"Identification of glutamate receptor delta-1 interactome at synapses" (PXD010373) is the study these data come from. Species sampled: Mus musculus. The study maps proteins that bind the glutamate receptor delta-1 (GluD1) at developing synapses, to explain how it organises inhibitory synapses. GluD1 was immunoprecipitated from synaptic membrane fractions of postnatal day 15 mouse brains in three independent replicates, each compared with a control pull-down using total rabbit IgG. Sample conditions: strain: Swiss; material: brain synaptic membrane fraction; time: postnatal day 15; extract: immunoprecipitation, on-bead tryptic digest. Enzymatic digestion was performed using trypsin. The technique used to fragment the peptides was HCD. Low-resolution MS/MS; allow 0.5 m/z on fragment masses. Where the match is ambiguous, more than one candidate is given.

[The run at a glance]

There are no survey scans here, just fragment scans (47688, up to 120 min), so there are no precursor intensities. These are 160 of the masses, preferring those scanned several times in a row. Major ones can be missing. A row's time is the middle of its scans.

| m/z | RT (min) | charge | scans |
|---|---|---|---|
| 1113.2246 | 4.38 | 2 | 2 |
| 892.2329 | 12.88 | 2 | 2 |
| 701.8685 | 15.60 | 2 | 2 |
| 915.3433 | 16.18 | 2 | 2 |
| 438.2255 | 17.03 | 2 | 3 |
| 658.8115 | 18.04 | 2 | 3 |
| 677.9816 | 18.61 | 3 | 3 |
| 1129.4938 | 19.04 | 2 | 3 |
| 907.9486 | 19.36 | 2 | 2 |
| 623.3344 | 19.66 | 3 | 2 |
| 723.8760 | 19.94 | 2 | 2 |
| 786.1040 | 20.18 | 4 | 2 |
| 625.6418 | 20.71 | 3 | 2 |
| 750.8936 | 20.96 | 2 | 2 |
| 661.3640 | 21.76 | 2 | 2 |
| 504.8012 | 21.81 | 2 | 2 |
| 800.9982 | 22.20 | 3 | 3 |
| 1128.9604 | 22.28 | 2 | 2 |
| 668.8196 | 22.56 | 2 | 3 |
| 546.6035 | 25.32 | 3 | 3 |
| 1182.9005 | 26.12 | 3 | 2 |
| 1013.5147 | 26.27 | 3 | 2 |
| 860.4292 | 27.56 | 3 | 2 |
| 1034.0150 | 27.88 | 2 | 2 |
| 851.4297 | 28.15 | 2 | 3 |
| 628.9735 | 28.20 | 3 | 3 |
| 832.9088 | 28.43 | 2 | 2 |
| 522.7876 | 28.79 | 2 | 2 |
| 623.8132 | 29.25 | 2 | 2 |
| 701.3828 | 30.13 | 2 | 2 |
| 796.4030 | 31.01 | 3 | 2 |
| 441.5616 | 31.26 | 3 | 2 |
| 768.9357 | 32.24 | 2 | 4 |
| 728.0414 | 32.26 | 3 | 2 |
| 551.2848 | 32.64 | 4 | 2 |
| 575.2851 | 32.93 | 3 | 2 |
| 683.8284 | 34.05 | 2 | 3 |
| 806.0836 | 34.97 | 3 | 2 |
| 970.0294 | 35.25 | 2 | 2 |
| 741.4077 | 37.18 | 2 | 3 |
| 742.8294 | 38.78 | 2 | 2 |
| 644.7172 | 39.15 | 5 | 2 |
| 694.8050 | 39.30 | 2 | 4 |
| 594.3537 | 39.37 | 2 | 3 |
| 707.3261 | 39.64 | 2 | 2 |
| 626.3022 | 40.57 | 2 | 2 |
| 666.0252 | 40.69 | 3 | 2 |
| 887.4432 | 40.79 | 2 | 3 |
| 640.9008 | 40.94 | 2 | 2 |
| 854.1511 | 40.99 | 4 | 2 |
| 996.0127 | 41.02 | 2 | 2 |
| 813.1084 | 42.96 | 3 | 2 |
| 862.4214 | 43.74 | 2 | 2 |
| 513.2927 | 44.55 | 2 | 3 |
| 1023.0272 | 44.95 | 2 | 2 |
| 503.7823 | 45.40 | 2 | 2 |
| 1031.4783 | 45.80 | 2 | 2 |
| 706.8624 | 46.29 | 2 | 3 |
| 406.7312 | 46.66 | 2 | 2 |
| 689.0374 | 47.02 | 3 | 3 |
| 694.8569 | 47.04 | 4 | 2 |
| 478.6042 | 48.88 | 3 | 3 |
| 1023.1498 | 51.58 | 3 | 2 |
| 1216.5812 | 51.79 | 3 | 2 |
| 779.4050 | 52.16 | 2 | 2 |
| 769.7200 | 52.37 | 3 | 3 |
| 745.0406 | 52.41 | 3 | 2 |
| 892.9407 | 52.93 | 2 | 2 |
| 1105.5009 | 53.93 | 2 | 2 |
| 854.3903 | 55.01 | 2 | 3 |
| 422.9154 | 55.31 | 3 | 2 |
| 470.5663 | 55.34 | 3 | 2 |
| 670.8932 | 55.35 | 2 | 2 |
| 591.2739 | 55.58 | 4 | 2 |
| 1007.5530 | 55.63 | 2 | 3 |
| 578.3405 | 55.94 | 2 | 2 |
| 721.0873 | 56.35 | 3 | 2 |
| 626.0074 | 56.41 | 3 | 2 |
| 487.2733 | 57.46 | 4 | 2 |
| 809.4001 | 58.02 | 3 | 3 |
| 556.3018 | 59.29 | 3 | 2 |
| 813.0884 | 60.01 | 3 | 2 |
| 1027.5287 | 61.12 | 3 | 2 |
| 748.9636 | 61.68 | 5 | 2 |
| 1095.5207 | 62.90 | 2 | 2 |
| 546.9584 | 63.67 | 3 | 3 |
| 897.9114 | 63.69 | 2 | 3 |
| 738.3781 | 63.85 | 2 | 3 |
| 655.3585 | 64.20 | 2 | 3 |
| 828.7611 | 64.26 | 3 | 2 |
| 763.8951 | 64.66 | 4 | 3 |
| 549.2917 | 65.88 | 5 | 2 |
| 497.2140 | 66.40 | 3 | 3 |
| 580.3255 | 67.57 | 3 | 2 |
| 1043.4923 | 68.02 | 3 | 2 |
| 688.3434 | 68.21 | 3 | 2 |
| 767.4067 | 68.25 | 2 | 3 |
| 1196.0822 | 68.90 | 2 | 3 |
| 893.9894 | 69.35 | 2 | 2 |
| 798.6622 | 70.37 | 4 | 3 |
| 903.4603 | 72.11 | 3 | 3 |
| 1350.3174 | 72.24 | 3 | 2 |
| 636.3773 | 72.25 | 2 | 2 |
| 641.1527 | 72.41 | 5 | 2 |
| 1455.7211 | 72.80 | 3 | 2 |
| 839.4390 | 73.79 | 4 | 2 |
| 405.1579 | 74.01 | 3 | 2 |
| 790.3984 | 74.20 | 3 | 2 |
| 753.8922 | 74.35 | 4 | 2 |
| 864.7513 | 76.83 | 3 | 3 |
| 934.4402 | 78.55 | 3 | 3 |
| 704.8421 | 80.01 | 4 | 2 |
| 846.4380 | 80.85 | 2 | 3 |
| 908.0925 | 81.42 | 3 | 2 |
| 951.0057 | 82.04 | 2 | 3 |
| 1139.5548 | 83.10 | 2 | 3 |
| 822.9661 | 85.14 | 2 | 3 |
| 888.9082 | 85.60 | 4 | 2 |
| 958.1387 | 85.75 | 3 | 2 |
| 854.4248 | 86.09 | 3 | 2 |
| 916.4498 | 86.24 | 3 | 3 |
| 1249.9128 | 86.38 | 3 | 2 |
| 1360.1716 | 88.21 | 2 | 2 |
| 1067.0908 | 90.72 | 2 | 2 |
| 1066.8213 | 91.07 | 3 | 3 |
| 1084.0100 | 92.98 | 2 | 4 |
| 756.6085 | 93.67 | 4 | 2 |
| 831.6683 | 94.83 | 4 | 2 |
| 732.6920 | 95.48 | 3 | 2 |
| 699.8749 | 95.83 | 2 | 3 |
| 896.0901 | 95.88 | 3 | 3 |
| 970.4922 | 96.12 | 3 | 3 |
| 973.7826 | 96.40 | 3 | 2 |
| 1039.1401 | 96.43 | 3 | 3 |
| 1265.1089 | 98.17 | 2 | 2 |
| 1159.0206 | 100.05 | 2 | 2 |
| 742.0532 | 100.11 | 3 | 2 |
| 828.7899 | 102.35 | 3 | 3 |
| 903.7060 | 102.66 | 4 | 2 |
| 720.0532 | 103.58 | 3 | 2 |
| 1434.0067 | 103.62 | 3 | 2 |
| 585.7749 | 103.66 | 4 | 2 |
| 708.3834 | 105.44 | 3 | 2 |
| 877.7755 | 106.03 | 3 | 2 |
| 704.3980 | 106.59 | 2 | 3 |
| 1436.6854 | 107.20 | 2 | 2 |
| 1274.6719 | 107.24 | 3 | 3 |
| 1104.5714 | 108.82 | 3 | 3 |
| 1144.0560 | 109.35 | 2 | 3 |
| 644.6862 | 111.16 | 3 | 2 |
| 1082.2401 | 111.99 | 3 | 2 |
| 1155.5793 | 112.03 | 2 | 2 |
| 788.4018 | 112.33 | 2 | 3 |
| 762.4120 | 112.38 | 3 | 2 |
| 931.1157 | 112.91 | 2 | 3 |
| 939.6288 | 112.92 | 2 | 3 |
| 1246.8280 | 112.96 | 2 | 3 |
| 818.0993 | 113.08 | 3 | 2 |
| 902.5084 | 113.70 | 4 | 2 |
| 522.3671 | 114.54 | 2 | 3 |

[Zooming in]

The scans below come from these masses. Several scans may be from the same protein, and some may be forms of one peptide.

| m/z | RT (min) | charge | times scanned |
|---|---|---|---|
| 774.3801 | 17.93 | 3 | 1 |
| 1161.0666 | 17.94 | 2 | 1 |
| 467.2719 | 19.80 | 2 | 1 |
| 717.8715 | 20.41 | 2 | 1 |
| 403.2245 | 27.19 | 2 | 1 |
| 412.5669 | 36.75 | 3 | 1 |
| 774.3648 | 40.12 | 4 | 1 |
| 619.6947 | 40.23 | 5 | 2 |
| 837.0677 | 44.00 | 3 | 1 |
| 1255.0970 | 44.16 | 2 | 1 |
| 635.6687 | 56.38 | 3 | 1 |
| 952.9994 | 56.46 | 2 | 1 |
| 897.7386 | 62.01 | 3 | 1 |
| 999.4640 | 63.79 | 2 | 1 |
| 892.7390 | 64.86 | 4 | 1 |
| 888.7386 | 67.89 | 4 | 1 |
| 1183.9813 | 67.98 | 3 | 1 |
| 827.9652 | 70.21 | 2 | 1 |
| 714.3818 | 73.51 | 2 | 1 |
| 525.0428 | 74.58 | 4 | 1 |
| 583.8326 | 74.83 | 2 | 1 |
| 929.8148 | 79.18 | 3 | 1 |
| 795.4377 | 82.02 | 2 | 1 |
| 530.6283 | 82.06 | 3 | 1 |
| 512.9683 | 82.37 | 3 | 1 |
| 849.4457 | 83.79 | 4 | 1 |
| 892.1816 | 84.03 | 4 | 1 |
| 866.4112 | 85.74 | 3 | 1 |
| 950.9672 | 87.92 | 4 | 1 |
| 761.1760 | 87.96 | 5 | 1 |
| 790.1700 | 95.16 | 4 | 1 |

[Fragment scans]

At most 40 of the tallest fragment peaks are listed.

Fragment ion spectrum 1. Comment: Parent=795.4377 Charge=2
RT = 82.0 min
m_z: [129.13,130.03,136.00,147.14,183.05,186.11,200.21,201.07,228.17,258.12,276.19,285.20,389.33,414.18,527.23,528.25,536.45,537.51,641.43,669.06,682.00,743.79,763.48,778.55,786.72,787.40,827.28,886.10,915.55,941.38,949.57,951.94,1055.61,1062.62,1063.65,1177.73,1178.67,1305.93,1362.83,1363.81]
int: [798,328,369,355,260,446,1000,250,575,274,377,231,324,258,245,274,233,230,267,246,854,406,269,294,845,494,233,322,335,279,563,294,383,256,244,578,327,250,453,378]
Top hit: NLGKDIWNIFLEK
Confidence: 0.99
Could also be: n/a
Peaks accounted for: 129.13 is y1-H2O, 147.14 is y1, 200.21 is a2, 228.17 is b2, 258.12 is y2-H2O, 276.19 is y2, 285.20 is b3, 389.33 is y3, 414.18 is b7²⁺, 528.25 is b5, 536.45 is y4, 641.43 is b6, 682.00 is y11²⁺, 763.48 is y6, 786.72 is precursor-H2O²⁺, 787.40 is precursor-NH3²⁺, 827.28 is b7, 941.38 is b8, 949.57 is y7, 1062.62 is y8, 1177.73 is y9, 1178.67 is y9+i, 1305.93 is y10, 1362.83 is y11, 1363.81 is y11+i

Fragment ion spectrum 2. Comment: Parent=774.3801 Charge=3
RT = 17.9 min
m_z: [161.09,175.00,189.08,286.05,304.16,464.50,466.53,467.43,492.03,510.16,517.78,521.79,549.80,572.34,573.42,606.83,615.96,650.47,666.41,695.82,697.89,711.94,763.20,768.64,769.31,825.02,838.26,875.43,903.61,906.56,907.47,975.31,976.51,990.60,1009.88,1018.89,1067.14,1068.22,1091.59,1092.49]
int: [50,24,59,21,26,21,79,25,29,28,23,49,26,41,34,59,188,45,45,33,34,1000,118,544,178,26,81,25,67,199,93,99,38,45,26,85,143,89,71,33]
Top hit: TSPSHHRQPSDTSETTGLVQR
Confidence: 0.99
Could also be: n/a
Peaks accounted for: 161.09 is a2, 175.00 is y1, 189.08 is b2, 510.16 is b5, 572.34 is y5, 606.83 is b11-H2O²⁺, 615.96 is b11²⁺, 666.41 is b12²⁺, 695.82 is y13²⁺, 711.94 is y19³⁺, 768.64 is precursor-H2O³⁺, 825.02 is b15²⁺, 838.26 is y15²⁺, 875.43 is b16²⁺, 903.61 is y8, 906.56 is y16²⁺, 975.31 is y17²⁺, 990.60 is y9, 1018.89 is y18²⁺, 1067.14 is y19²⁺, 1091.59 is y10, 1092.49 is y10+i

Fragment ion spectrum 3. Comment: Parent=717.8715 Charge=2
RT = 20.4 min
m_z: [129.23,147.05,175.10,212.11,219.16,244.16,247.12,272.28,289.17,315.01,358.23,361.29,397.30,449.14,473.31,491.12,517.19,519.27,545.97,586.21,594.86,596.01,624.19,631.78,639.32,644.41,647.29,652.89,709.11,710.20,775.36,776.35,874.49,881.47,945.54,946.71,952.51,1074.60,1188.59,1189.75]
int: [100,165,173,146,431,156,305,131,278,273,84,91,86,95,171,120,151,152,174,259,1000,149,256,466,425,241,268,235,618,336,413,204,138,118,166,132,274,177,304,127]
Top hit: FVNEAVKQTENR
Confidence: 0.99
Could also be: n/a
Peaks accounted for: 175.10 is y1, 219.16 is a2, 247.12 is b2, 289.17 is y2, 361.29 is b3, 473.31 is y8²⁺ or b4-NH3, 519.27 is y4, 594.86 is y10²⁺, 644.41 is y11²⁺, 647.29 is y5, 709.11 is precursor-H2O²⁺, 775.36 is y6, 776.35 is y6+i, 874.49 is y7, 945.54 is y8, 1074.60 is y9, 1188.59 is y10, 1189.75 is y10+i

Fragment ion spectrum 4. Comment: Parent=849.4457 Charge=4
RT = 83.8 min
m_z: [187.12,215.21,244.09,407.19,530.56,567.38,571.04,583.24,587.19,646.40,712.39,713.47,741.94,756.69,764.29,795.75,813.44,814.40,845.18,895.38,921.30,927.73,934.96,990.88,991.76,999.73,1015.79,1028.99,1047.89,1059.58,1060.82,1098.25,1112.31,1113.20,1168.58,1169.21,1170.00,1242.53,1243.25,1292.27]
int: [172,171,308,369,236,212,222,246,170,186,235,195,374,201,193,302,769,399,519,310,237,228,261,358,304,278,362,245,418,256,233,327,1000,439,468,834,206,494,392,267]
Top hit: DVVANLTQREIDRQEVINELFVTEASHLR
Confidence: 0.90
Could also be: n/a
Peaks accounted for: 187.12 is a2, 215.21 is b2, 407.19 is y3-H2O or y7²⁺, 530.56 is y9²⁺, 583.24 is y5, 587.19 is y10²⁺, 712.39 is y6, 741.94 is b19³⁺, 813.44 is y7, 814.40 is y7+i, 845.18 is precursor-H2O⁴⁺, 990.88 is b17²⁺ or b26³⁺, 1047.89 is b18²⁺, 1059.58 is y9, 1112.31 is b19²⁺, 1168.58 is b20²⁺, 1242.53 is b21²⁺

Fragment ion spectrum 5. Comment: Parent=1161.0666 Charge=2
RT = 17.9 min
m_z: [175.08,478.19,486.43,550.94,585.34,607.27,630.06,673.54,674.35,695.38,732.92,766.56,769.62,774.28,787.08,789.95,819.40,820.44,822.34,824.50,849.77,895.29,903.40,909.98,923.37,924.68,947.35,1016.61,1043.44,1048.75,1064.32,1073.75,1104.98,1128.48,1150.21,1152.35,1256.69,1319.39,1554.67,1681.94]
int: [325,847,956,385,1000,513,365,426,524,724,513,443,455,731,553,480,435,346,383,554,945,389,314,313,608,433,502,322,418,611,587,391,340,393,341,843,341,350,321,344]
Top hit: TSPSHHRQPSDTSETTGLVQR
Confidence: 0.90
Could also be: n/a
Peaks accounted for: 175.08 is y1, 673.54 is y6, 774.28 is y7, 903.40 is y8, 1152.35 is precursor-H2O²⁺

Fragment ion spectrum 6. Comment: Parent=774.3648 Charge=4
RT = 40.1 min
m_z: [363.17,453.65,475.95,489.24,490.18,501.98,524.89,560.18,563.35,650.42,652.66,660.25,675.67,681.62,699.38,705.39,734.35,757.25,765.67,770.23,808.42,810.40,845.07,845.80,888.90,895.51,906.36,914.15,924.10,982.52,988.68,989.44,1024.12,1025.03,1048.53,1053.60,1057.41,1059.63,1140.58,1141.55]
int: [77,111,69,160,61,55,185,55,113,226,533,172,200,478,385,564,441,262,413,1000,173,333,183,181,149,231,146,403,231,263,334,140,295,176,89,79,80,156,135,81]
Top hit: SRSDVDMDAAAEATRLHQSASSSASSLSTR
Confidence: 0.99
Could also be: n/a
Peaks accounted for: 363.17 is y3, 453.65 is b8²⁺, 489.24 is b9²⁺, 524.89 is b10²⁺, 560.18 is b11²⁺, 563.35 is y5, 650.42 is y6, 652.66 is b18³⁺, 660.25 is b6 or b13²⁺, 681.62 is b19³⁺, 705.39 is b20³⁺, 734.35 is b21³⁺, 770.23 is precursor-H2O⁴⁺, 808.42 is y8, 845.80 is b16²⁺, 888.90 is y17²⁺, 895.51 is y9, 906.36 is b8, 914.15 is b17²⁺, 924.10 is y18²⁺, 982.52 is y10, 988.68 is y19²⁺, 1024.12 is y20²⁺, 1053.60 is y11, 1057.41 is b20²⁺, 1059.63 is y21²⁺, 1140.58 is y12, 1141.55 is y12+i

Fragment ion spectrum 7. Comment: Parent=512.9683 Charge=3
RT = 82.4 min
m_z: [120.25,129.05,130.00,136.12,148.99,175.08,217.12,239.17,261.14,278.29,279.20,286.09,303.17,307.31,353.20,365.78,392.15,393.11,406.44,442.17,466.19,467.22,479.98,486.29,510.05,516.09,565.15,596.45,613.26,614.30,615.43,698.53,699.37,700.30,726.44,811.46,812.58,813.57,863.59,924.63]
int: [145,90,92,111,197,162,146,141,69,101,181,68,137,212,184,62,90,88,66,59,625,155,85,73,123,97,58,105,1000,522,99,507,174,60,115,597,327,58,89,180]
Top hit: TLRVLDLIFYQR
Confidence: 0.99
Could also be: n/a
Peaks accounted for: 136.12 is imm Y, 175.08 is y1, 286.09 is y2-NH3, 303.17 is y2, 307.31 is y4²⁺, 353.20 is b3-H2O, 406.44 is b7²⁺, 466.19 is y3, 467.22 is y3+i, 613.26 is y4, 614.30 is y4+i, 698.53 is b6, 699.37 is b6+i, 726.44 is y5, 811.46 is b7, 812.58 is b7+i, 924.63 is b8

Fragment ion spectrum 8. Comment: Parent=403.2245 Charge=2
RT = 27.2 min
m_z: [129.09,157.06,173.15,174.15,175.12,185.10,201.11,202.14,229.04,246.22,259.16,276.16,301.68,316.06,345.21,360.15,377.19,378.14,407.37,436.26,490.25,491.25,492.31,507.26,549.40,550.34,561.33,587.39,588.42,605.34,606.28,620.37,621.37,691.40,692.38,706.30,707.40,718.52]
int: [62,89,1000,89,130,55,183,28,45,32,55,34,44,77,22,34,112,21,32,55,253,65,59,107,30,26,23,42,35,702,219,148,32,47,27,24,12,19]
Top hit: SLDLTTR
Confidence: 0.99
Could also be: n/a
Peaks accounted for: 157.06 is y1-H2O, 173.15 is a2, 175.12 is y1, 201.11 is b2, 259.16 is y2-NH3, 276.16 is y2, 316.06 is b3, 360.15 is y3-NH3, 377.19 is y3, 378.14 is y3+i, 490.25 is y4, 491.25 is y4+i, 587.39 is y5-H2O, 605.34 is y5, 606.28 is y5+i

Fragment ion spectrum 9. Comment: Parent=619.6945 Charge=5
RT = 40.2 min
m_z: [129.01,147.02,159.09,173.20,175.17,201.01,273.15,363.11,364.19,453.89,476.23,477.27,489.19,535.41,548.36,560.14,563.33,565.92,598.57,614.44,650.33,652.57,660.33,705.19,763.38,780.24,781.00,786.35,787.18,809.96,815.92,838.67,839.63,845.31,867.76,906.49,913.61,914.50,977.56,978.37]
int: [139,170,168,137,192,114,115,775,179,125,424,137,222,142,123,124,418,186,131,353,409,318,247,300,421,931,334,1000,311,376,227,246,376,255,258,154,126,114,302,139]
The same neutral mass as scan 6, at another charge and at about the same time. Shared peaks include that scan's b8²⁺, b9²⁺, b11²⁺, b18³⁺, b20³⁺, y3, y5 and y6.
Top hit: SRSDVDMDAAAEATRLHQSASSSASSLSTR
Confidence: 0.99
Could also be: n/a
Peaks accounted for: 175.17 is y1, 273.15 is b5²⁺, 363.11 is y3, 364.19 is y3+i, 453.89 is b8²⁺, 476.23 is y4, 477.27 is y4+i, 489.19 is b9²⁺, 560.14 is b11²⁺, 563.33 is y5, 650.33 is y6, 652.57 is b18³⁺, 660.33 is b6, 705.19 is b20³⁺, 763.38 is b22³⁺ or a7, 815.92 is b24³⁺, 906.49 is b8, 977.56 is b9, 978.37 is b9+i

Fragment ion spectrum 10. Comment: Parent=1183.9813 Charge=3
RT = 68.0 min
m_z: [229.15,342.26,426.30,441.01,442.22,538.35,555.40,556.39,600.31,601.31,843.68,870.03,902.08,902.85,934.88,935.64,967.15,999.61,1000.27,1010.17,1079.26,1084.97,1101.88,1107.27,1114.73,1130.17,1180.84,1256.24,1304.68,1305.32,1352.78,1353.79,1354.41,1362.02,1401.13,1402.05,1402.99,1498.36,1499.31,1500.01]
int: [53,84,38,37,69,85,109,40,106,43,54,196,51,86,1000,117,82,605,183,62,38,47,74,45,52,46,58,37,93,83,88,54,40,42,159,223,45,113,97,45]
Top hit: VNPMIPPPPPPPPLPPPQHITGPKPLQDPEVQK
Confidence: 0.60
Could also be: n/a
Peaks accounted for: 442.22 is b4, 538.35 is b5-NH3, 555.40 is b5, 556.39 is b5+i, 600.31 is y5, 601.31 is y5+i, 843.68 is y7, 870.03 is y24³⁺, 934.88 is y26³⁺, 967.15 is y27³⁺, 999.61 is y28³⁺, 1304.68 is y24²⁺, 1352.78 is y25²⁺, 1354.41 is b26²⁺, 1401.13 is y26²⁺, 1498.36 is y28²⁺

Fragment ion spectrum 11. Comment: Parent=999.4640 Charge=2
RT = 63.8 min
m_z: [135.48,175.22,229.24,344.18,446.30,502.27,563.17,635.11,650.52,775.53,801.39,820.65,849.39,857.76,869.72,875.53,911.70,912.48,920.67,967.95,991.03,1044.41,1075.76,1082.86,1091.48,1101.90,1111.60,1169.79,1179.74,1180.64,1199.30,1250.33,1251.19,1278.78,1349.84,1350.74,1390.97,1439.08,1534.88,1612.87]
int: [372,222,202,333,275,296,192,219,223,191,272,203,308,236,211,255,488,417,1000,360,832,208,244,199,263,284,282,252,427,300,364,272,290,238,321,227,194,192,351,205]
Top hit: SAPMDFAVNTYMSHTGIR
Confidence: 0.90
Could also be: n/a
Peaks accounted for: 175.22 is y1, 446.30 is y4, 502.27 is b5, 801.39 is y7 or b8-H2O, 911.70 is y16-H2O²⁺, 920.67 is y16²⁺, 1179.74 is y10, 1180.64 is y10+i, 1278.78 is y11, 1349.84 is y12, 1350.74 is y12+i, 1534.88 is b14-H2O

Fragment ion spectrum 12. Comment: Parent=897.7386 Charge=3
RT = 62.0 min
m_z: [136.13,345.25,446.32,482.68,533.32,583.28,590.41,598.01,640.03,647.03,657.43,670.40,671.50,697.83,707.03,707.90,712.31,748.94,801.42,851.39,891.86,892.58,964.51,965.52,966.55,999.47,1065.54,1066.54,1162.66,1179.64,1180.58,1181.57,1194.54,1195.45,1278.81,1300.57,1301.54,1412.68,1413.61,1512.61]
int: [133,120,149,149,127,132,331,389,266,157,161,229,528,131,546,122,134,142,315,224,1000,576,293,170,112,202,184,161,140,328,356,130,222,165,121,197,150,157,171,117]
Top hit: YEEDRSAPMDFAVNTYMSHTGIR selected as M+1
Confidence: 0.99
Could also be: n/a
Peaks accounted for: 136.13 is imm Y, 345.25 is y3, 446.32 is y4, 482.68 is y8²⁺, 533.32 is y9²⁺, 583.28 is y5, 590.41 is y10²⁺, 598.01 is b10²⁺, 640.03 is y11²⁺, 670.40 is y6, 671.50 is b11²⁺, 697.83 is b12-H2O²⁺, 707.03 is b12²⁺, 748.94 is y13²⁺, 801.42 is y7, 851.39 is b7, 964.51 is y8, 965.52 is y8+i, 999.47 is y18²⁺, 1065.54 is y9, 1162.66 is y10-NH3, 1179.64 is y10, 1194.54 is b10, 1195.45 is b10+i, 1278.81 is y11, 1412.68 is b12, 1413.61 is b12+i

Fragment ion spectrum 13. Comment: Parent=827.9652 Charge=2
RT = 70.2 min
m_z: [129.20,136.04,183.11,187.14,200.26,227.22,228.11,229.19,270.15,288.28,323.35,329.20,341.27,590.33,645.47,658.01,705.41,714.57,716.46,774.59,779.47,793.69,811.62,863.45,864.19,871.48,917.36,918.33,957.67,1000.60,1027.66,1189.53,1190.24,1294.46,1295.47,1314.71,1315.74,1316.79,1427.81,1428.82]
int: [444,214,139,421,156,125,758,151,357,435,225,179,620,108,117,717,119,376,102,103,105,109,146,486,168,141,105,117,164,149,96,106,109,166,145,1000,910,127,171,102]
Top hit: VKIPEMLQAEIDLR
Confidence: 0.99
Could also be: n/a
Peaks accounted for: 200.26 is a2, 228.11 is b2, 270.15 is y2-H2O, 288.28 is y2, 323.35 is b3-H2O, 341.27 is b3, 645.47 is y5, 658.01 is y11²⁺, 705.41 is y12-H2O²⁺, 714.57 is y12²⁺, 716.46 is y6, 811.62 is b7, 957.67 is y8, 1314.71 is y11, 1315.74 is y11+i, 1427.81 is y12, 1428.82 is y12+i

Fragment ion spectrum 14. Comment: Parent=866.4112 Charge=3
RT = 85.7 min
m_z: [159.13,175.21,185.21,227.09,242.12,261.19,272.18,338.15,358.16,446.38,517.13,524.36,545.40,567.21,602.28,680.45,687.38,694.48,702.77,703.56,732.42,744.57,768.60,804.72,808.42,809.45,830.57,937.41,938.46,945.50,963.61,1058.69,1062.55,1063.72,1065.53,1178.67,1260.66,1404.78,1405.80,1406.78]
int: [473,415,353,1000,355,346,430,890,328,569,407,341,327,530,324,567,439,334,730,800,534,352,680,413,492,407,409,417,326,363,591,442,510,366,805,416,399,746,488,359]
Top hit: SALYEAQEAVMPEIQEQINDYR
Confidence: 0.99
Could also be: n/a
Peaks accounted for: 159.13 is b2, 175.21 is y1, 272.18 is b3, 338.15 is y2, 567.21 is y4, 680.45 is y5, 702.77 is y11²⁺, 768.60 is y12²⁺, 808.42 is y6, 937.41 is y7, 945.50 is b9-H2O, 963.61 is b9, 1062.55 is b10, 1063.72 is b10+i, 1065.53 is y8, 1178.67 is y9, 1404.78 is y11, 1405.80 is y11+i

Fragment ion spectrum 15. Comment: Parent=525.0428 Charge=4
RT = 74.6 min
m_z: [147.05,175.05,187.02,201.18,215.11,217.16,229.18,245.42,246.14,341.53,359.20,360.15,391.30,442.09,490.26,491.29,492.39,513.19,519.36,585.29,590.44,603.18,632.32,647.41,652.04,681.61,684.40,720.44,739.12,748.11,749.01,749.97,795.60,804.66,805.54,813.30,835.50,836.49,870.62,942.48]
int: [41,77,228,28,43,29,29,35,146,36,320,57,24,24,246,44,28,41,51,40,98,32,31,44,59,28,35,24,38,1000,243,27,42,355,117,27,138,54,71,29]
Top hit: LREEGPIIRDISDLMLAR
Confidence: 0.99
Could also be: n/a
Peaks accounted for: 175.05 is y1, 229.18 is y2-NH3, 246.14 is y2, 359.20 is y3, 360.15 is y3+i, 490.26 is y4, 491.29 is y4+i, 585.29 is b5, 590.44 is b10²⁺, 652.04 is y11²⁺, 748.11 is b13²⁺, 804.66 is b14²⁺

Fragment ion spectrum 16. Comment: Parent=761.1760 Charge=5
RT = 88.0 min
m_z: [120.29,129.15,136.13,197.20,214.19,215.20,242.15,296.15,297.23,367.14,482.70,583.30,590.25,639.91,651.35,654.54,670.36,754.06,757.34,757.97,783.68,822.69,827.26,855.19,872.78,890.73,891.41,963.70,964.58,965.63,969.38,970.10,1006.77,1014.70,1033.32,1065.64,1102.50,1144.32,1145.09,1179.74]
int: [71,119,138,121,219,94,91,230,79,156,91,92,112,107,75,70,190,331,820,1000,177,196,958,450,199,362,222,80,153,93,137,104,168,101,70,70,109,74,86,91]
Top hit: QLAALGDILSKYEEDRSAPMDFAVNTYMSHTGIR selected as M+2
Confidence: 0.90
Could also be: n/a
Peaks accounted for: 120.29 is imm F, 136.13 is imm Y, 214.19 is a2, 242.15 is b2, 296.15 is b3-NH3, 367.14 is b4-NH3, 482.70 is y8²⁺, 583.30 is y5, 590.25 is y10²⁺, 639.91 is y11²⁺, 651.35 is b7-H2O, 654.54 is b18³⁺, 670.36 is y6, 964.58 is y8 or b10-H2O, 969.38 is y25³⁺, 1065.64 is y9, 1179.74 is y10

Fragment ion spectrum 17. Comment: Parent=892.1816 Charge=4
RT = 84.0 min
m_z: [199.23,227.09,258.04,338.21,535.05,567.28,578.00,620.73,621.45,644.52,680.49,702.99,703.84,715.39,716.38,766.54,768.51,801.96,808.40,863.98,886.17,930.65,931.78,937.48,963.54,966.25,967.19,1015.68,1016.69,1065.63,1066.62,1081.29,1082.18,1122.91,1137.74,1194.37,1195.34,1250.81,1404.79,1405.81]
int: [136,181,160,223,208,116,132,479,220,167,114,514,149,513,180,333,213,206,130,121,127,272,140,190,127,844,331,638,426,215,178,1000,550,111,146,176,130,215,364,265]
Top hit: LRNSEDPRSALYEAQEAVMPEIQEQINDYR selected as M+1
Confidence: 0.98
Could also be: n/a
Peaks accounted for: 227.09 is y3²⁺ or b4-H2O²⁺, 338.21 is y2, 567.28 is y4, 578.00 is b15³⁺, 620.73 is b16³⁺ or b11²⁺, 644.52 is b17³⁺, 680.49 is y5, 702.99 is y11²⁺, 715.39 is b6, 716.38 is b6+i, 766.54 is b13²⁺, 768.51 is y12²⁺, 801.96 is b14²⁺, 808.40 is y6, 930.65 is b16²⁺, 937.48 is y7, 966.25 is b17²⁺, 1015.68 is b18²⁺, 1065.63 is y8, 1066.62 is y8+i, 1081.29 is b19²⁺, 1194.37 is b21²⁺, 1250.81 is b22²⁺, 1404.79 is y11, 1405.81 is y11+i

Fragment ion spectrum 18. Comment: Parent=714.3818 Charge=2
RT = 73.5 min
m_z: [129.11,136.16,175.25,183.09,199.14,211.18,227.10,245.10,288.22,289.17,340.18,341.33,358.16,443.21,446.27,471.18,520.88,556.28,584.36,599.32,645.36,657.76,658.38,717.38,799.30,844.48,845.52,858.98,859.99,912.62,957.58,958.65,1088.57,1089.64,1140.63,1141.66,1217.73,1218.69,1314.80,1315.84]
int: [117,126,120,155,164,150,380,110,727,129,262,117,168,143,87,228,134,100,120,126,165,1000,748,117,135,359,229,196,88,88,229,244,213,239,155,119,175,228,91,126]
Relative to scan 13, the neutral mass is about 227.17 Da lighter. The peaks in common include scan 13's y2, y5, y8, y11 and y11²⁺. Shifted by that mass: scan 13's b7 to 584.36 (b5 here).
Top hit: IPEMLQAEIDLR
Confidence: 0.99
Could also be: n/a
Peaks accounted for: 175.25 is y1, 183.09 is a2, 211.18 is b2, 288.22 is y2, 340.18 is b3, 443.21 is a4, 471.18 is b4, 556.28 is a5, 584.36 is b5, 645.36 is y5, 657.76 is y11²⁺, 844.48 is y7, 845.52 is y7+i, 912.62 is b8, 957.58 is y8, 1088.57 is y9, 1140.63 is b10, 1141.66 is b10+i, 1217.73 is y10, 1314.80 is y11

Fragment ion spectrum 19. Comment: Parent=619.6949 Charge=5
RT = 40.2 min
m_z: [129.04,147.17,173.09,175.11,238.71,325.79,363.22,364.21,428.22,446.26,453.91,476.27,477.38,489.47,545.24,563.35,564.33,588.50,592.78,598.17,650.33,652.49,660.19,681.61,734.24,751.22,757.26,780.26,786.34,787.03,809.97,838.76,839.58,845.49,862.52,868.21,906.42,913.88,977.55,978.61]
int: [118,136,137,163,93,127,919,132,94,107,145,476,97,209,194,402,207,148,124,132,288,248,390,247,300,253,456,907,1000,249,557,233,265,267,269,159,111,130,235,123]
Same precursor as scan 9 and at about the same time. Shared peaks include that scan's b8²⁺, b9²⁺, b18³⁺, y1, y3, y4, y5 and y6.
Top hit: SRSDVDMDAAAEATRLHQSASSSASSLSTR
Confidence: 0.99
Could also be: n/a
Peaks accounted for: 175.11 is y1, 238.71 is y4²⁺, 325.79 is y6²⁺, 363.22 is y3, 364.21 is y3+i, 428.22 is b4-H2O, 446.26 is b4, 453.91 is b8²⁺, 476.27 is y4, 477.38 is y4+i, 489.47 is b9²⁺, 545.24 is b5, 563.35 is y5, 592.78 is y17³⁺, 650.33 is y6, 652.49 is b18³⁺, 660.19 is b6 or b13²⁺, 681.61 is b19³⁺, 734.24 is b21³⁺, 845.49 is b16²⁺, 906.42 is b8, 913.88 is b17²⁺

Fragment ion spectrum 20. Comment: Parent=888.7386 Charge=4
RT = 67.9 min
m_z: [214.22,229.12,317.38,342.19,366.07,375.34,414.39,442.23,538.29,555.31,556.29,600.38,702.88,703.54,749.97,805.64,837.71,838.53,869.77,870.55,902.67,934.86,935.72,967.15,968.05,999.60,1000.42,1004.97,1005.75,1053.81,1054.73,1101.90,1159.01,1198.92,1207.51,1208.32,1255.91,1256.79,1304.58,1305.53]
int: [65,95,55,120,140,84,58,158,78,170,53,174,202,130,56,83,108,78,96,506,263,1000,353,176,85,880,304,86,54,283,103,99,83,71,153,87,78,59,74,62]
Top hit: VNPMIPPPPPPPPLPPPQHITGPKPLQDPEVQK selected as M+2
Confidence: 0.80
Could also be: VNPMIPPPPPPPPLPPPQHITGPKPLQ(deam)DPEVQK selected as M+1 0.05
The 1 Da shift has two readings: isotope or deamidation.
Peaks accounted for under the best match: 214.22 is b2, 375.34 is b7²⁺, 414.39 is a4, 442.23 is b4, 538.29 is b5-NH3, 555.31 is b5, 556.29 is b5+i, 600.38 is y5, 702.88 is y19³⁺, 837.71 is y23³⁺, 934.86 is y26³⁺, 967.15 is y27³⁺, 999.60 is y28³⁺, 1004.97 is y18²⁺, 1053.81 is y19²⁺ or y9, 1159.01 is y21²⁺, 1207.51 is y22²⁺, 1255.91 is y23²⁺, 1304.58 is y24²⁺

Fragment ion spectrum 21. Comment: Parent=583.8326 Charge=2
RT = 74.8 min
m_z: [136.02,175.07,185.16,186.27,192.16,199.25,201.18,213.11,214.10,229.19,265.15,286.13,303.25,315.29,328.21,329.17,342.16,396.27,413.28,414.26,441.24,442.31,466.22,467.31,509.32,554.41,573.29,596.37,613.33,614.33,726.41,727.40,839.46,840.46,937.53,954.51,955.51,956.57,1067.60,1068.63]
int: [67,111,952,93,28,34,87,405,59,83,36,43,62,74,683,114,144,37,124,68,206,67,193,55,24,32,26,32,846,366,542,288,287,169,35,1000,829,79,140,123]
Against scan 7, this peptide measures about 370.23 Da lighter. The peaks in common include that scan's y1, y2, y3, y4 and y5. Shifted by that mass: that scan's b6 to 328.21 (b3 here), b7 to 441.24 (b4 here), b8 to 554.41 (b5 here).
Top hit: VLDLIFYQR
Confidence: 0.99
Could also be: n/a
Peaks accounted for: 136.02 is imm Y, 175.07 is y1, 185.16 is a2, 213.11 is b2, 286.13 is y2-NH3, 303.25 is y2, 328.21 is b3, 413.28 is a4, 441.24 is b4, 442.31 is b4+i, 466.22 is y3, 467.31 is y3+i, 554.41 is b5, 596.37 is y4-NH3, 613.33 is y4, 614.33 is y4+i, 726.41 is y5, 727.40 is y5+i, 839.46 is y6, 840.46 is y6+i, 937.53 is y7-NH3, 954.51 is y7, 1067.60 is y8

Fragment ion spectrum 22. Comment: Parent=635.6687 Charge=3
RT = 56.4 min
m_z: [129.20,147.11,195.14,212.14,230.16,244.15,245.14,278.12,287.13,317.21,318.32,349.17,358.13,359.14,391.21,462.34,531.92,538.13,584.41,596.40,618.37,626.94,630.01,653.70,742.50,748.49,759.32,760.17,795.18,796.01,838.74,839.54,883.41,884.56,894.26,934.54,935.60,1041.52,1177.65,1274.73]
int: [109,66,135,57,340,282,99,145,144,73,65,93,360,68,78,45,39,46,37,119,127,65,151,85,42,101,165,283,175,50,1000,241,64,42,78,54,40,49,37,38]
Top hit: TQSAPDKDKWLPFFPK
Confidence: 0.99
Could also be: n/a
Peaks accounted for: 129.20 is y1-H2O, 147.11 is y1, 212.14 is b2-H2O, 230.16 is b2, 244.15 is y2, 317.21 is b3, 391.21 is y3, 531.92 is y8²⁺, 596.40 is y15-H2O³⁺ or y15-NH3³⁺, 618.37 is y5-NH3, 626.94 is b11-H2O²⁺, 630.01 is precursor-H2O³⁺, 653.70 is y10²⁺, 748.49 is y6, 759.32 is y12²⁺, 795.18 is y13²⁺, 838.74 is y14²⁺, 934.54 is y7, 935.60 is y7+i, 1177.65 is y9

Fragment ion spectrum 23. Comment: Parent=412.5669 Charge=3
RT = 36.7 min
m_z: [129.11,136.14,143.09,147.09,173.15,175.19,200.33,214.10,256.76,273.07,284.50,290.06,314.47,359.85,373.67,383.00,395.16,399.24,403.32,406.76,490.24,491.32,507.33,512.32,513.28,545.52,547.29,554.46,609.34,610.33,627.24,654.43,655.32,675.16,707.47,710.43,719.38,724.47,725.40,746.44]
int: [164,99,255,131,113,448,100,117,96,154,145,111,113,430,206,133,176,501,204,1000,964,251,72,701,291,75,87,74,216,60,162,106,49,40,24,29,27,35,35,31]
Top hit: (ac)-SIRLPHSIDR
Confidence: 0.99
Could also be: n/a
Peaks accounted for: 175.19 is y1, 200.33 is b3²⁺, 256.76 is b4²⁺, 273.07 is y2-NH3, 290.06 is y2, 314.47 is y5²⁺, 373.67 is b6²⁺, 399.24 is b3, 403.32 is y3, 406.76 is precursor-H2O³⁺, 490.24 is y4, 491.32 is y4+i, 512.32 is b4, 513.28 is b4+i, 609.34 is b5, 627.24 is y5, 724.47 is y6, 746.44 is b6

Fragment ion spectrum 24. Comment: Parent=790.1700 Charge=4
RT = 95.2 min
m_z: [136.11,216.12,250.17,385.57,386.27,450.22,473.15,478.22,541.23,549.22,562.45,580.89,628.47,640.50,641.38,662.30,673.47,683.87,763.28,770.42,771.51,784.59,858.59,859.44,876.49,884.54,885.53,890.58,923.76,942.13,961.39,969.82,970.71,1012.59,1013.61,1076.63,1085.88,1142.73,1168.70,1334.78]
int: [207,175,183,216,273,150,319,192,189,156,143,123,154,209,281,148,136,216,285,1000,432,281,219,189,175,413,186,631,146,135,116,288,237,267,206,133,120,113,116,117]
Top hit: SGAYVALTLLGSSPSSIGVSGLQQNPSLSGGPR
Confidence: 0.90
Could also be: n/a
Peaks accounted for: 136.11 is imm Y, 216.12 is b3, 386.27 is y4, 450.22 is a5, 473.15 is y5, 478.22 is b5, 549.22 is b6, 662.30 is b7, 673.47 is y7, 763.28 is b8, 770.42 is y8, 771.51 is y8+i, 858.59 is b9-H2O, 876.49 is b9, 884.54 is y9, 885.53 is y9+i, 969.82 is y20²⁺, 1012.59 is y10, 1013.61 is y10+i

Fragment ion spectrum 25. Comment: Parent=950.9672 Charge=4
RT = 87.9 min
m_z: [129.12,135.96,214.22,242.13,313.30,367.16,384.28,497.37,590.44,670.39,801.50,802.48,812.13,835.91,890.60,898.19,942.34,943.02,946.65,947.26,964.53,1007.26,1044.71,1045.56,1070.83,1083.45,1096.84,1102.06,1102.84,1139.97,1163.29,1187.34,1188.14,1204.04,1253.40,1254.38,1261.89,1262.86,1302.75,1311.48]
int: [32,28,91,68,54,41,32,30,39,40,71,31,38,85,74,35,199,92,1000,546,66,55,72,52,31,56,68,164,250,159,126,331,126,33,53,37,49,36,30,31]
Top hit: QLAALGDILSKYEEDRSAPMDFAVNTYMSHTGIR selected as M+1
Confidence: 0.90
Could also be: n/a
Peaks accounted for: 214.22 is a2, 242.13 is b2, 313.30 is b3, 384.28 is b4, 497.37 is b5, 590.44 is y10²⁺, 670.39 is y6, 801.50 is y7, 802.48 is y7+i, 947.26 is y17-H2O²⁺, 1102.06 is y29³⁺, 1139.97 is y30³⁺, 1163.29 is y31³⁺, 1187.34 is y32³⁺, 1261.89 is b23²⁺, 1311.48 is b24²⁺

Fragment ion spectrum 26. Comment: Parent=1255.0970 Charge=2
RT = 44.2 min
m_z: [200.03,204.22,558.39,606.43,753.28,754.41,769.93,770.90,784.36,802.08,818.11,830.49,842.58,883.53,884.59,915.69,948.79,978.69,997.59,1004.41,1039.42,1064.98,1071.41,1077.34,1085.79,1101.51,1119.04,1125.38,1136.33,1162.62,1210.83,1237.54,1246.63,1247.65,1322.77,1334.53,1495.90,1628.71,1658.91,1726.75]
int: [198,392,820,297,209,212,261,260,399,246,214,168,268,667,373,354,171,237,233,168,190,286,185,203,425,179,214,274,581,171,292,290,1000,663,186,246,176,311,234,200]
Top hit: NIIQHFENSHQYDVPEPGTQR
Confidence: 0.90
Could also be: n/a
Peaks accounted for: 200.03 is a2, 558.39 is y5, 606.43 is b5, 753.28 is b6, 784.36 is y7, 883.53 is y8, 884.59 is y8+i, 978.69 is b8-H2O, 1495.90 is y13-H2O

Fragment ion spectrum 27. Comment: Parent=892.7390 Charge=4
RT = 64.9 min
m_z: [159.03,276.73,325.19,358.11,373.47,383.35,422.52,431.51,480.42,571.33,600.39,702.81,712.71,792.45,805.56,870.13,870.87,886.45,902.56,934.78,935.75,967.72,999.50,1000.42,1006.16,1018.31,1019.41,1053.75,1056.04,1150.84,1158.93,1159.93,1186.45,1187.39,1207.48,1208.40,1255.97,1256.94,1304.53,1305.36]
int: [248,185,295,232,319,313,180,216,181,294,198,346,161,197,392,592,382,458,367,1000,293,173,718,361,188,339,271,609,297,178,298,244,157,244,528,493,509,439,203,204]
Top hit: VNPM(ox)IPPPPPPPPLPPPQHITGPKPLQDPEVQK selected as M+2
Confidence: 0.85
Could also be: n/a
Peaks accounted for: 358.11 is y6²⁺, 383.35 is b7²⁺, 422.52 is y7²⁺, 480.42 is b9²⁺, 571.33 is b5, 600.39 is y5, 702.81 is y19³⁺, 805.56 is y22³⁺, 870.13 is y24³⁺, 870.87 is b25³⁺, 902.56 is y25³⁺, 934.78 is y26³⁺, 999.50 is y28³⁺, 1053.75 is y19²⁺ or y9, 1158.93 is y21²⁺, 1207.48 is y22²⁺, 1255.97 is y23²⁺, 1304.53 is y24²⁺

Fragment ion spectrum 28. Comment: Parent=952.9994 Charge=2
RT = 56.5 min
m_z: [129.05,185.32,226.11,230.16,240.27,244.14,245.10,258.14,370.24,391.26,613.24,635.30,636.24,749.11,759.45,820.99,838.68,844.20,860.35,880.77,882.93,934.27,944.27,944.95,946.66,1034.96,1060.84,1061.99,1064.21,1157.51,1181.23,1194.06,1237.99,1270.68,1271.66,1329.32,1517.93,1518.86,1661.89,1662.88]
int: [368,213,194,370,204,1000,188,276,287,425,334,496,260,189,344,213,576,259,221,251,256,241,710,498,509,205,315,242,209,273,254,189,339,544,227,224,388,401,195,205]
Same neutral mass as scan 22, in a different charge state and at about the same time. The peaks in common include that scan's b2, y2, y3, y7, y12²⁺ and y14²⁺.
Top hit: TQSAPDKDKWLPFFPK
Confidence: 0.90
Could also be: n/a
Peaks accounted for: 129.05 is y1-H2O, 226.11 is y2-H2O, 230.16 is b2, 244.14 is y2, 370.24 is b4-H2O, 391.26 is y3, 635.30 is y5, 636.24 is y5+i, 759.45 is y12²⁺, 838.68 is y14²⁺, 934.27 is y7, 944.27 is precursor-H2O²⁺, 944.95 is precursor-NH3²⁺, 1157.51 is b10, 1270.68 is b11, 1271.66 is b11+i, 1517.93 is y12, 1518.86 is y12+i, 1661.89 is b14, 1662.88 is b14+i

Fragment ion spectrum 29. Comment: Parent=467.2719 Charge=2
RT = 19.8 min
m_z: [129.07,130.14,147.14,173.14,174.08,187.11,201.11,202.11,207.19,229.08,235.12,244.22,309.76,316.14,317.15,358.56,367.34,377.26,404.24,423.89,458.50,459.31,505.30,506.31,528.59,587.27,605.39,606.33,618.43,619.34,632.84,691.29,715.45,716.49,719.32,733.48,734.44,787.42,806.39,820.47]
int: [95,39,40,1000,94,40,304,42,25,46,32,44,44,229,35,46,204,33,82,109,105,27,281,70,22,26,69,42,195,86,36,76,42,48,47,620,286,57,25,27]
Relative to scan 8, the neutral mass is about 128.09 Da heavier. Recurring here: scan 8's b2 and b3. Moved by the same mass: that scan's y2 to 404.24 (y3 here), y3 to 505.30 (y4 here), y4 to 618.43 (y5 here), y5 to 733.48 (y6 here).
Top hit: SLDLTTRK
Confidence: 0.99
Could also be: n/a
Peaks accounted for: 129.07 is y1-H2O, 147.14 is y1, 173.14 is a2, 201.11 is b2, 309.76 is y5²⁺, 316.14 is b3, 367.34 is y6²⁺, 404.24 is y3, 423.89 is y7²⁺, 458.50 is precursor-H2O²⁺, 505.30 is y4, 506.31 is y4+i, 618.43 is y5, 619.34 is y5+i, 715.45 is y6-H2O, 733.48 is y6, 734.44 is y6+i, 787.42 is b7

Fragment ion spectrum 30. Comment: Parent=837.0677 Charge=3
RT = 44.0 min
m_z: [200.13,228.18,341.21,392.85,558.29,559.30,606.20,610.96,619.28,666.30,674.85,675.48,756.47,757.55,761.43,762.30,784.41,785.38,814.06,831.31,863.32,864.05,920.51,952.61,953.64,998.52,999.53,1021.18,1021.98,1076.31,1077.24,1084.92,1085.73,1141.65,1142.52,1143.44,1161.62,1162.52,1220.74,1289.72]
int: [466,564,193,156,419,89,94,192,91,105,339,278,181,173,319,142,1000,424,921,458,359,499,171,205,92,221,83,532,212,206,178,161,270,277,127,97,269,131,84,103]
Top hit: NIIQHFENSHQYDVPEPGTQR
Confidence: 0.99
Could also be: n/a
Peaks accounted for: 200.13 is a2, 228.18 is b2, 341.21 is b3, 392.85 is y7²⁺, 558.29 is y5, 559.30 is y5+i, 610.96 is b10²⁺, 666.30 is b11-NH3²⁺ or b11-H2O²⁺, 674.85 is b11²⁺, 756.47 is b12²⁺, 761.43 is y19³⁺, 784.41 is y7, 785.38 is y7+i, 814.06 is b13²⁺, 831.31 is precursor-H2O³⁺, 863.32 is b14²⁺, 952.61 is y16²⁺, 998.52 is y9, 999.53 is y9+i, 1021.18 is y17²⁺, 1084.92 is y18²⁺, 1141.65 is y19²⁺, 1161.62 is y10, 1162.52 is y10+i, 1220.74 is b10, 1289.72 is y11

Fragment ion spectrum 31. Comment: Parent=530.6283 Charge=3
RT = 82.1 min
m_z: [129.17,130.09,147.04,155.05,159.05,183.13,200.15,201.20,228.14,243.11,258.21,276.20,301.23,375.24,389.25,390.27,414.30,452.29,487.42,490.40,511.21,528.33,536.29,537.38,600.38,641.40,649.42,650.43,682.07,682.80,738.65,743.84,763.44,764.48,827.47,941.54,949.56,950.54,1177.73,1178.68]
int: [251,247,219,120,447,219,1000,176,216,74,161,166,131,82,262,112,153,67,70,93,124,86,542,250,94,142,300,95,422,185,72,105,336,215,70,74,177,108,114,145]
Same neutral mass as scan 1, in a different charge state and at about the same time. The peaks in common include that scan's y1, y2, y3, y4, y6, y7, y9 and y11²⁺.
Top hit: NLGKDIWNIFLEK
Confidence: 0.99
Could also be: n/a
Peaks accounted for: 129.17 is y1-H2O, 147.04 is y1, 159.05 is imm W, 200.15 is a2, 228.14 is b2, 258.21 is y2-H2O, 276.20 is y2, 389.25 is y3, 414.30 is b7²⁺, 511.21 is b5-NH3, 528.33 is b5, 536.29 is y4, 537.38 is y4+i, 641.40 is b6, 649.42 is y5, 650.43 is y5+i, 682.07 is y11²⁺, 738.65 is y12²⁺, 763.44 is y6, 764.48 is y6+i, 827.47 is b7, 941.54 is b8, 949.56 is y7, 950.54 is y7+i, 1177.73 is y9

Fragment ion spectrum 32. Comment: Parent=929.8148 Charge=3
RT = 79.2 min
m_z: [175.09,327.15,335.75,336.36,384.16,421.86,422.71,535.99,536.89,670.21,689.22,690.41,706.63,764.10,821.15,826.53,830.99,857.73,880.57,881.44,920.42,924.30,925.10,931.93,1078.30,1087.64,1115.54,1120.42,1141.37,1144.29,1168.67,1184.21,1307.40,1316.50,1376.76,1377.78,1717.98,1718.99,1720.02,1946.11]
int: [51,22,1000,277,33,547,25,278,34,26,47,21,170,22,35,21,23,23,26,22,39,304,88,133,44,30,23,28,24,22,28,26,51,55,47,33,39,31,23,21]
Top hit: RTLGLGSLYGENDLLDLDGDPLRER
Confidence: 0.90
Could also be: n/a
Peaks accounted for: 175.09 is y1, 335.75 is y5²⁺, 421.86 is y7²⁺, 535.99 is y9²⁺, 689.22 is b13²⁺, 706.63 is y12²⁺, 764.10 is y13²⁺, 821.15 is y14²⁺, 1168.67 is y10-NH3, 1316.50 is y24²⁺, 1376.76 is b13, 1377.78 is b13+i, 1717.98 is b16, 1718.99 is b16+i, 1946.11 is b18

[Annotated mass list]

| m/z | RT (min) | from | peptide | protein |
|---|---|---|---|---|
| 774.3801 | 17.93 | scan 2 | TSPSHHRQPSDTSETTGLVQR | Arhgef11 |
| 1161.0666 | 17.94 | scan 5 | TSPSHHRQPSDTSETTGLVQR | Arhgef11 |
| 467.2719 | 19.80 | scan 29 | SLDLTTRK | Arhgef11 |
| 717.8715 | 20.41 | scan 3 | FVNEAVKQTENR | Arhgef11 |
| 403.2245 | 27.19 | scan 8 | SLDLTTR | Arhgef11 |
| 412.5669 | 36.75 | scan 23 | (ac)-SIRLPHSIDR | Arhgef11 |
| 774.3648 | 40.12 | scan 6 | SRSDVDMDAAAEATRLHQSASSSASSLSTR | Arhgef11 |
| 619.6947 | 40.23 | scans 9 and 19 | SRSDVDMDAAAEATRLHQSASSSASSLSTR | Arhgef11 |
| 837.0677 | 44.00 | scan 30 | NIIQHFENSHQYDVPEPGTQR | Arhgef11 |
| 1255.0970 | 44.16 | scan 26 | NIIQHFENSHQYDVPEPGTQR | Arhgef11 |
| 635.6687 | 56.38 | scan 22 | TQSAPDKDKWLPFFPK | Arhgef11 |
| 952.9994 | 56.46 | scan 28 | TQSAPDKDKWLPFFPK | Arhgef11 |
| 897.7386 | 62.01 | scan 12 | YEEDRSAPMDFAVNTYMSHTGIR selected as M+1 | Arhgef11 |
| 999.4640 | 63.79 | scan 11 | SAPMDFAVNTYMSHTGIR | Arhgef11 |
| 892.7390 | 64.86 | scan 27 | VNPM(ox)IPPPPPPPPLPPPQHITGPKPLQDPEVQK selected as M+2 | Arhgef11 |
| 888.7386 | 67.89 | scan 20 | VNPMIPPPPPPPPLPPPQHITGPKPLQDPEVQK selected as M+2 (uncertain) | Arhgef11 |
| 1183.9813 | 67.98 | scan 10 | VNPMIPPPPPPPPLPPPQHITGPKPLQDPEVQK (uncertain) | Arhgef11, if the peptide is right |
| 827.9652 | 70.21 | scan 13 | VKIPEMLQAEIDLR | Arhgef11 |
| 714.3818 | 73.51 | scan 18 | IPEMLQAEIDLR | Arhgef11 |
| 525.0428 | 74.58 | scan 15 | LREEGPIIRDISDLMLAR | Arhgef11 |
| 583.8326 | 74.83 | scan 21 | VLDLIFYQR | Arhgef11 |
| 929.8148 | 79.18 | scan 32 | RTLGLGSLYGENDLLDLDGDPLRER | Arhgef11 |
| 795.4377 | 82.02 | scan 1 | NLGKDIWNIFLEK | Arhgef11 |
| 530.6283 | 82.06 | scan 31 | NLGKDIWNIFLEK | Arhgef11 |
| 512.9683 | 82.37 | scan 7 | TLRVLDLIFYQR | Arhgef11 |
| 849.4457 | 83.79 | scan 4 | DVVANLTQREIDRQEVINELFVTEASHLR | Arhgef11 |
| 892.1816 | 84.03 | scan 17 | LRNSEDPRSALYEAQEAVMPEIQEQINDYR selected as M+1 | Arhgef11 |
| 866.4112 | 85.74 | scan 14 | SALYEAQEAVMPEIQEQINDYR | Arhgef11 |
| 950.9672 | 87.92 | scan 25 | QLAALGDILSKYEEDRSAPMDFAVNTYMSHTGIR selected as M+1 | Arhgef11 |
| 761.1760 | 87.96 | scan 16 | QLAALGDILSKYEEDRSAPMDFAVNTYMSHTGIR selected as M+2 | Arhgef11 |
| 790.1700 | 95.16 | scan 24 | SGAYVALTLLGSSPSSIGVSGLQQNPSLSGGPR | Arhgef11 |

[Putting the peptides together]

- Scans 1, 2, 3, 4, 5, 6, 7, 8, 9, 11, 12, 13, 14, 15, 16, 17, 18, 19, 20, 21, 22, 23, 24, 25, 26, 27, 28, 29, 30, 31 and 32: 23 peptides of Rho guanine nucleotide exchange factor 11 (Arhgef11, Q68FM7). These scans cover residues 2-11, 26-46, 111-176, 399-411, 417-460, 463-487, 493-526, 539-554, 597-617, 663-692, 753-793, 829-846, 949-960 and 988-995 of its 1552 residues. Scan 10 may belong here too.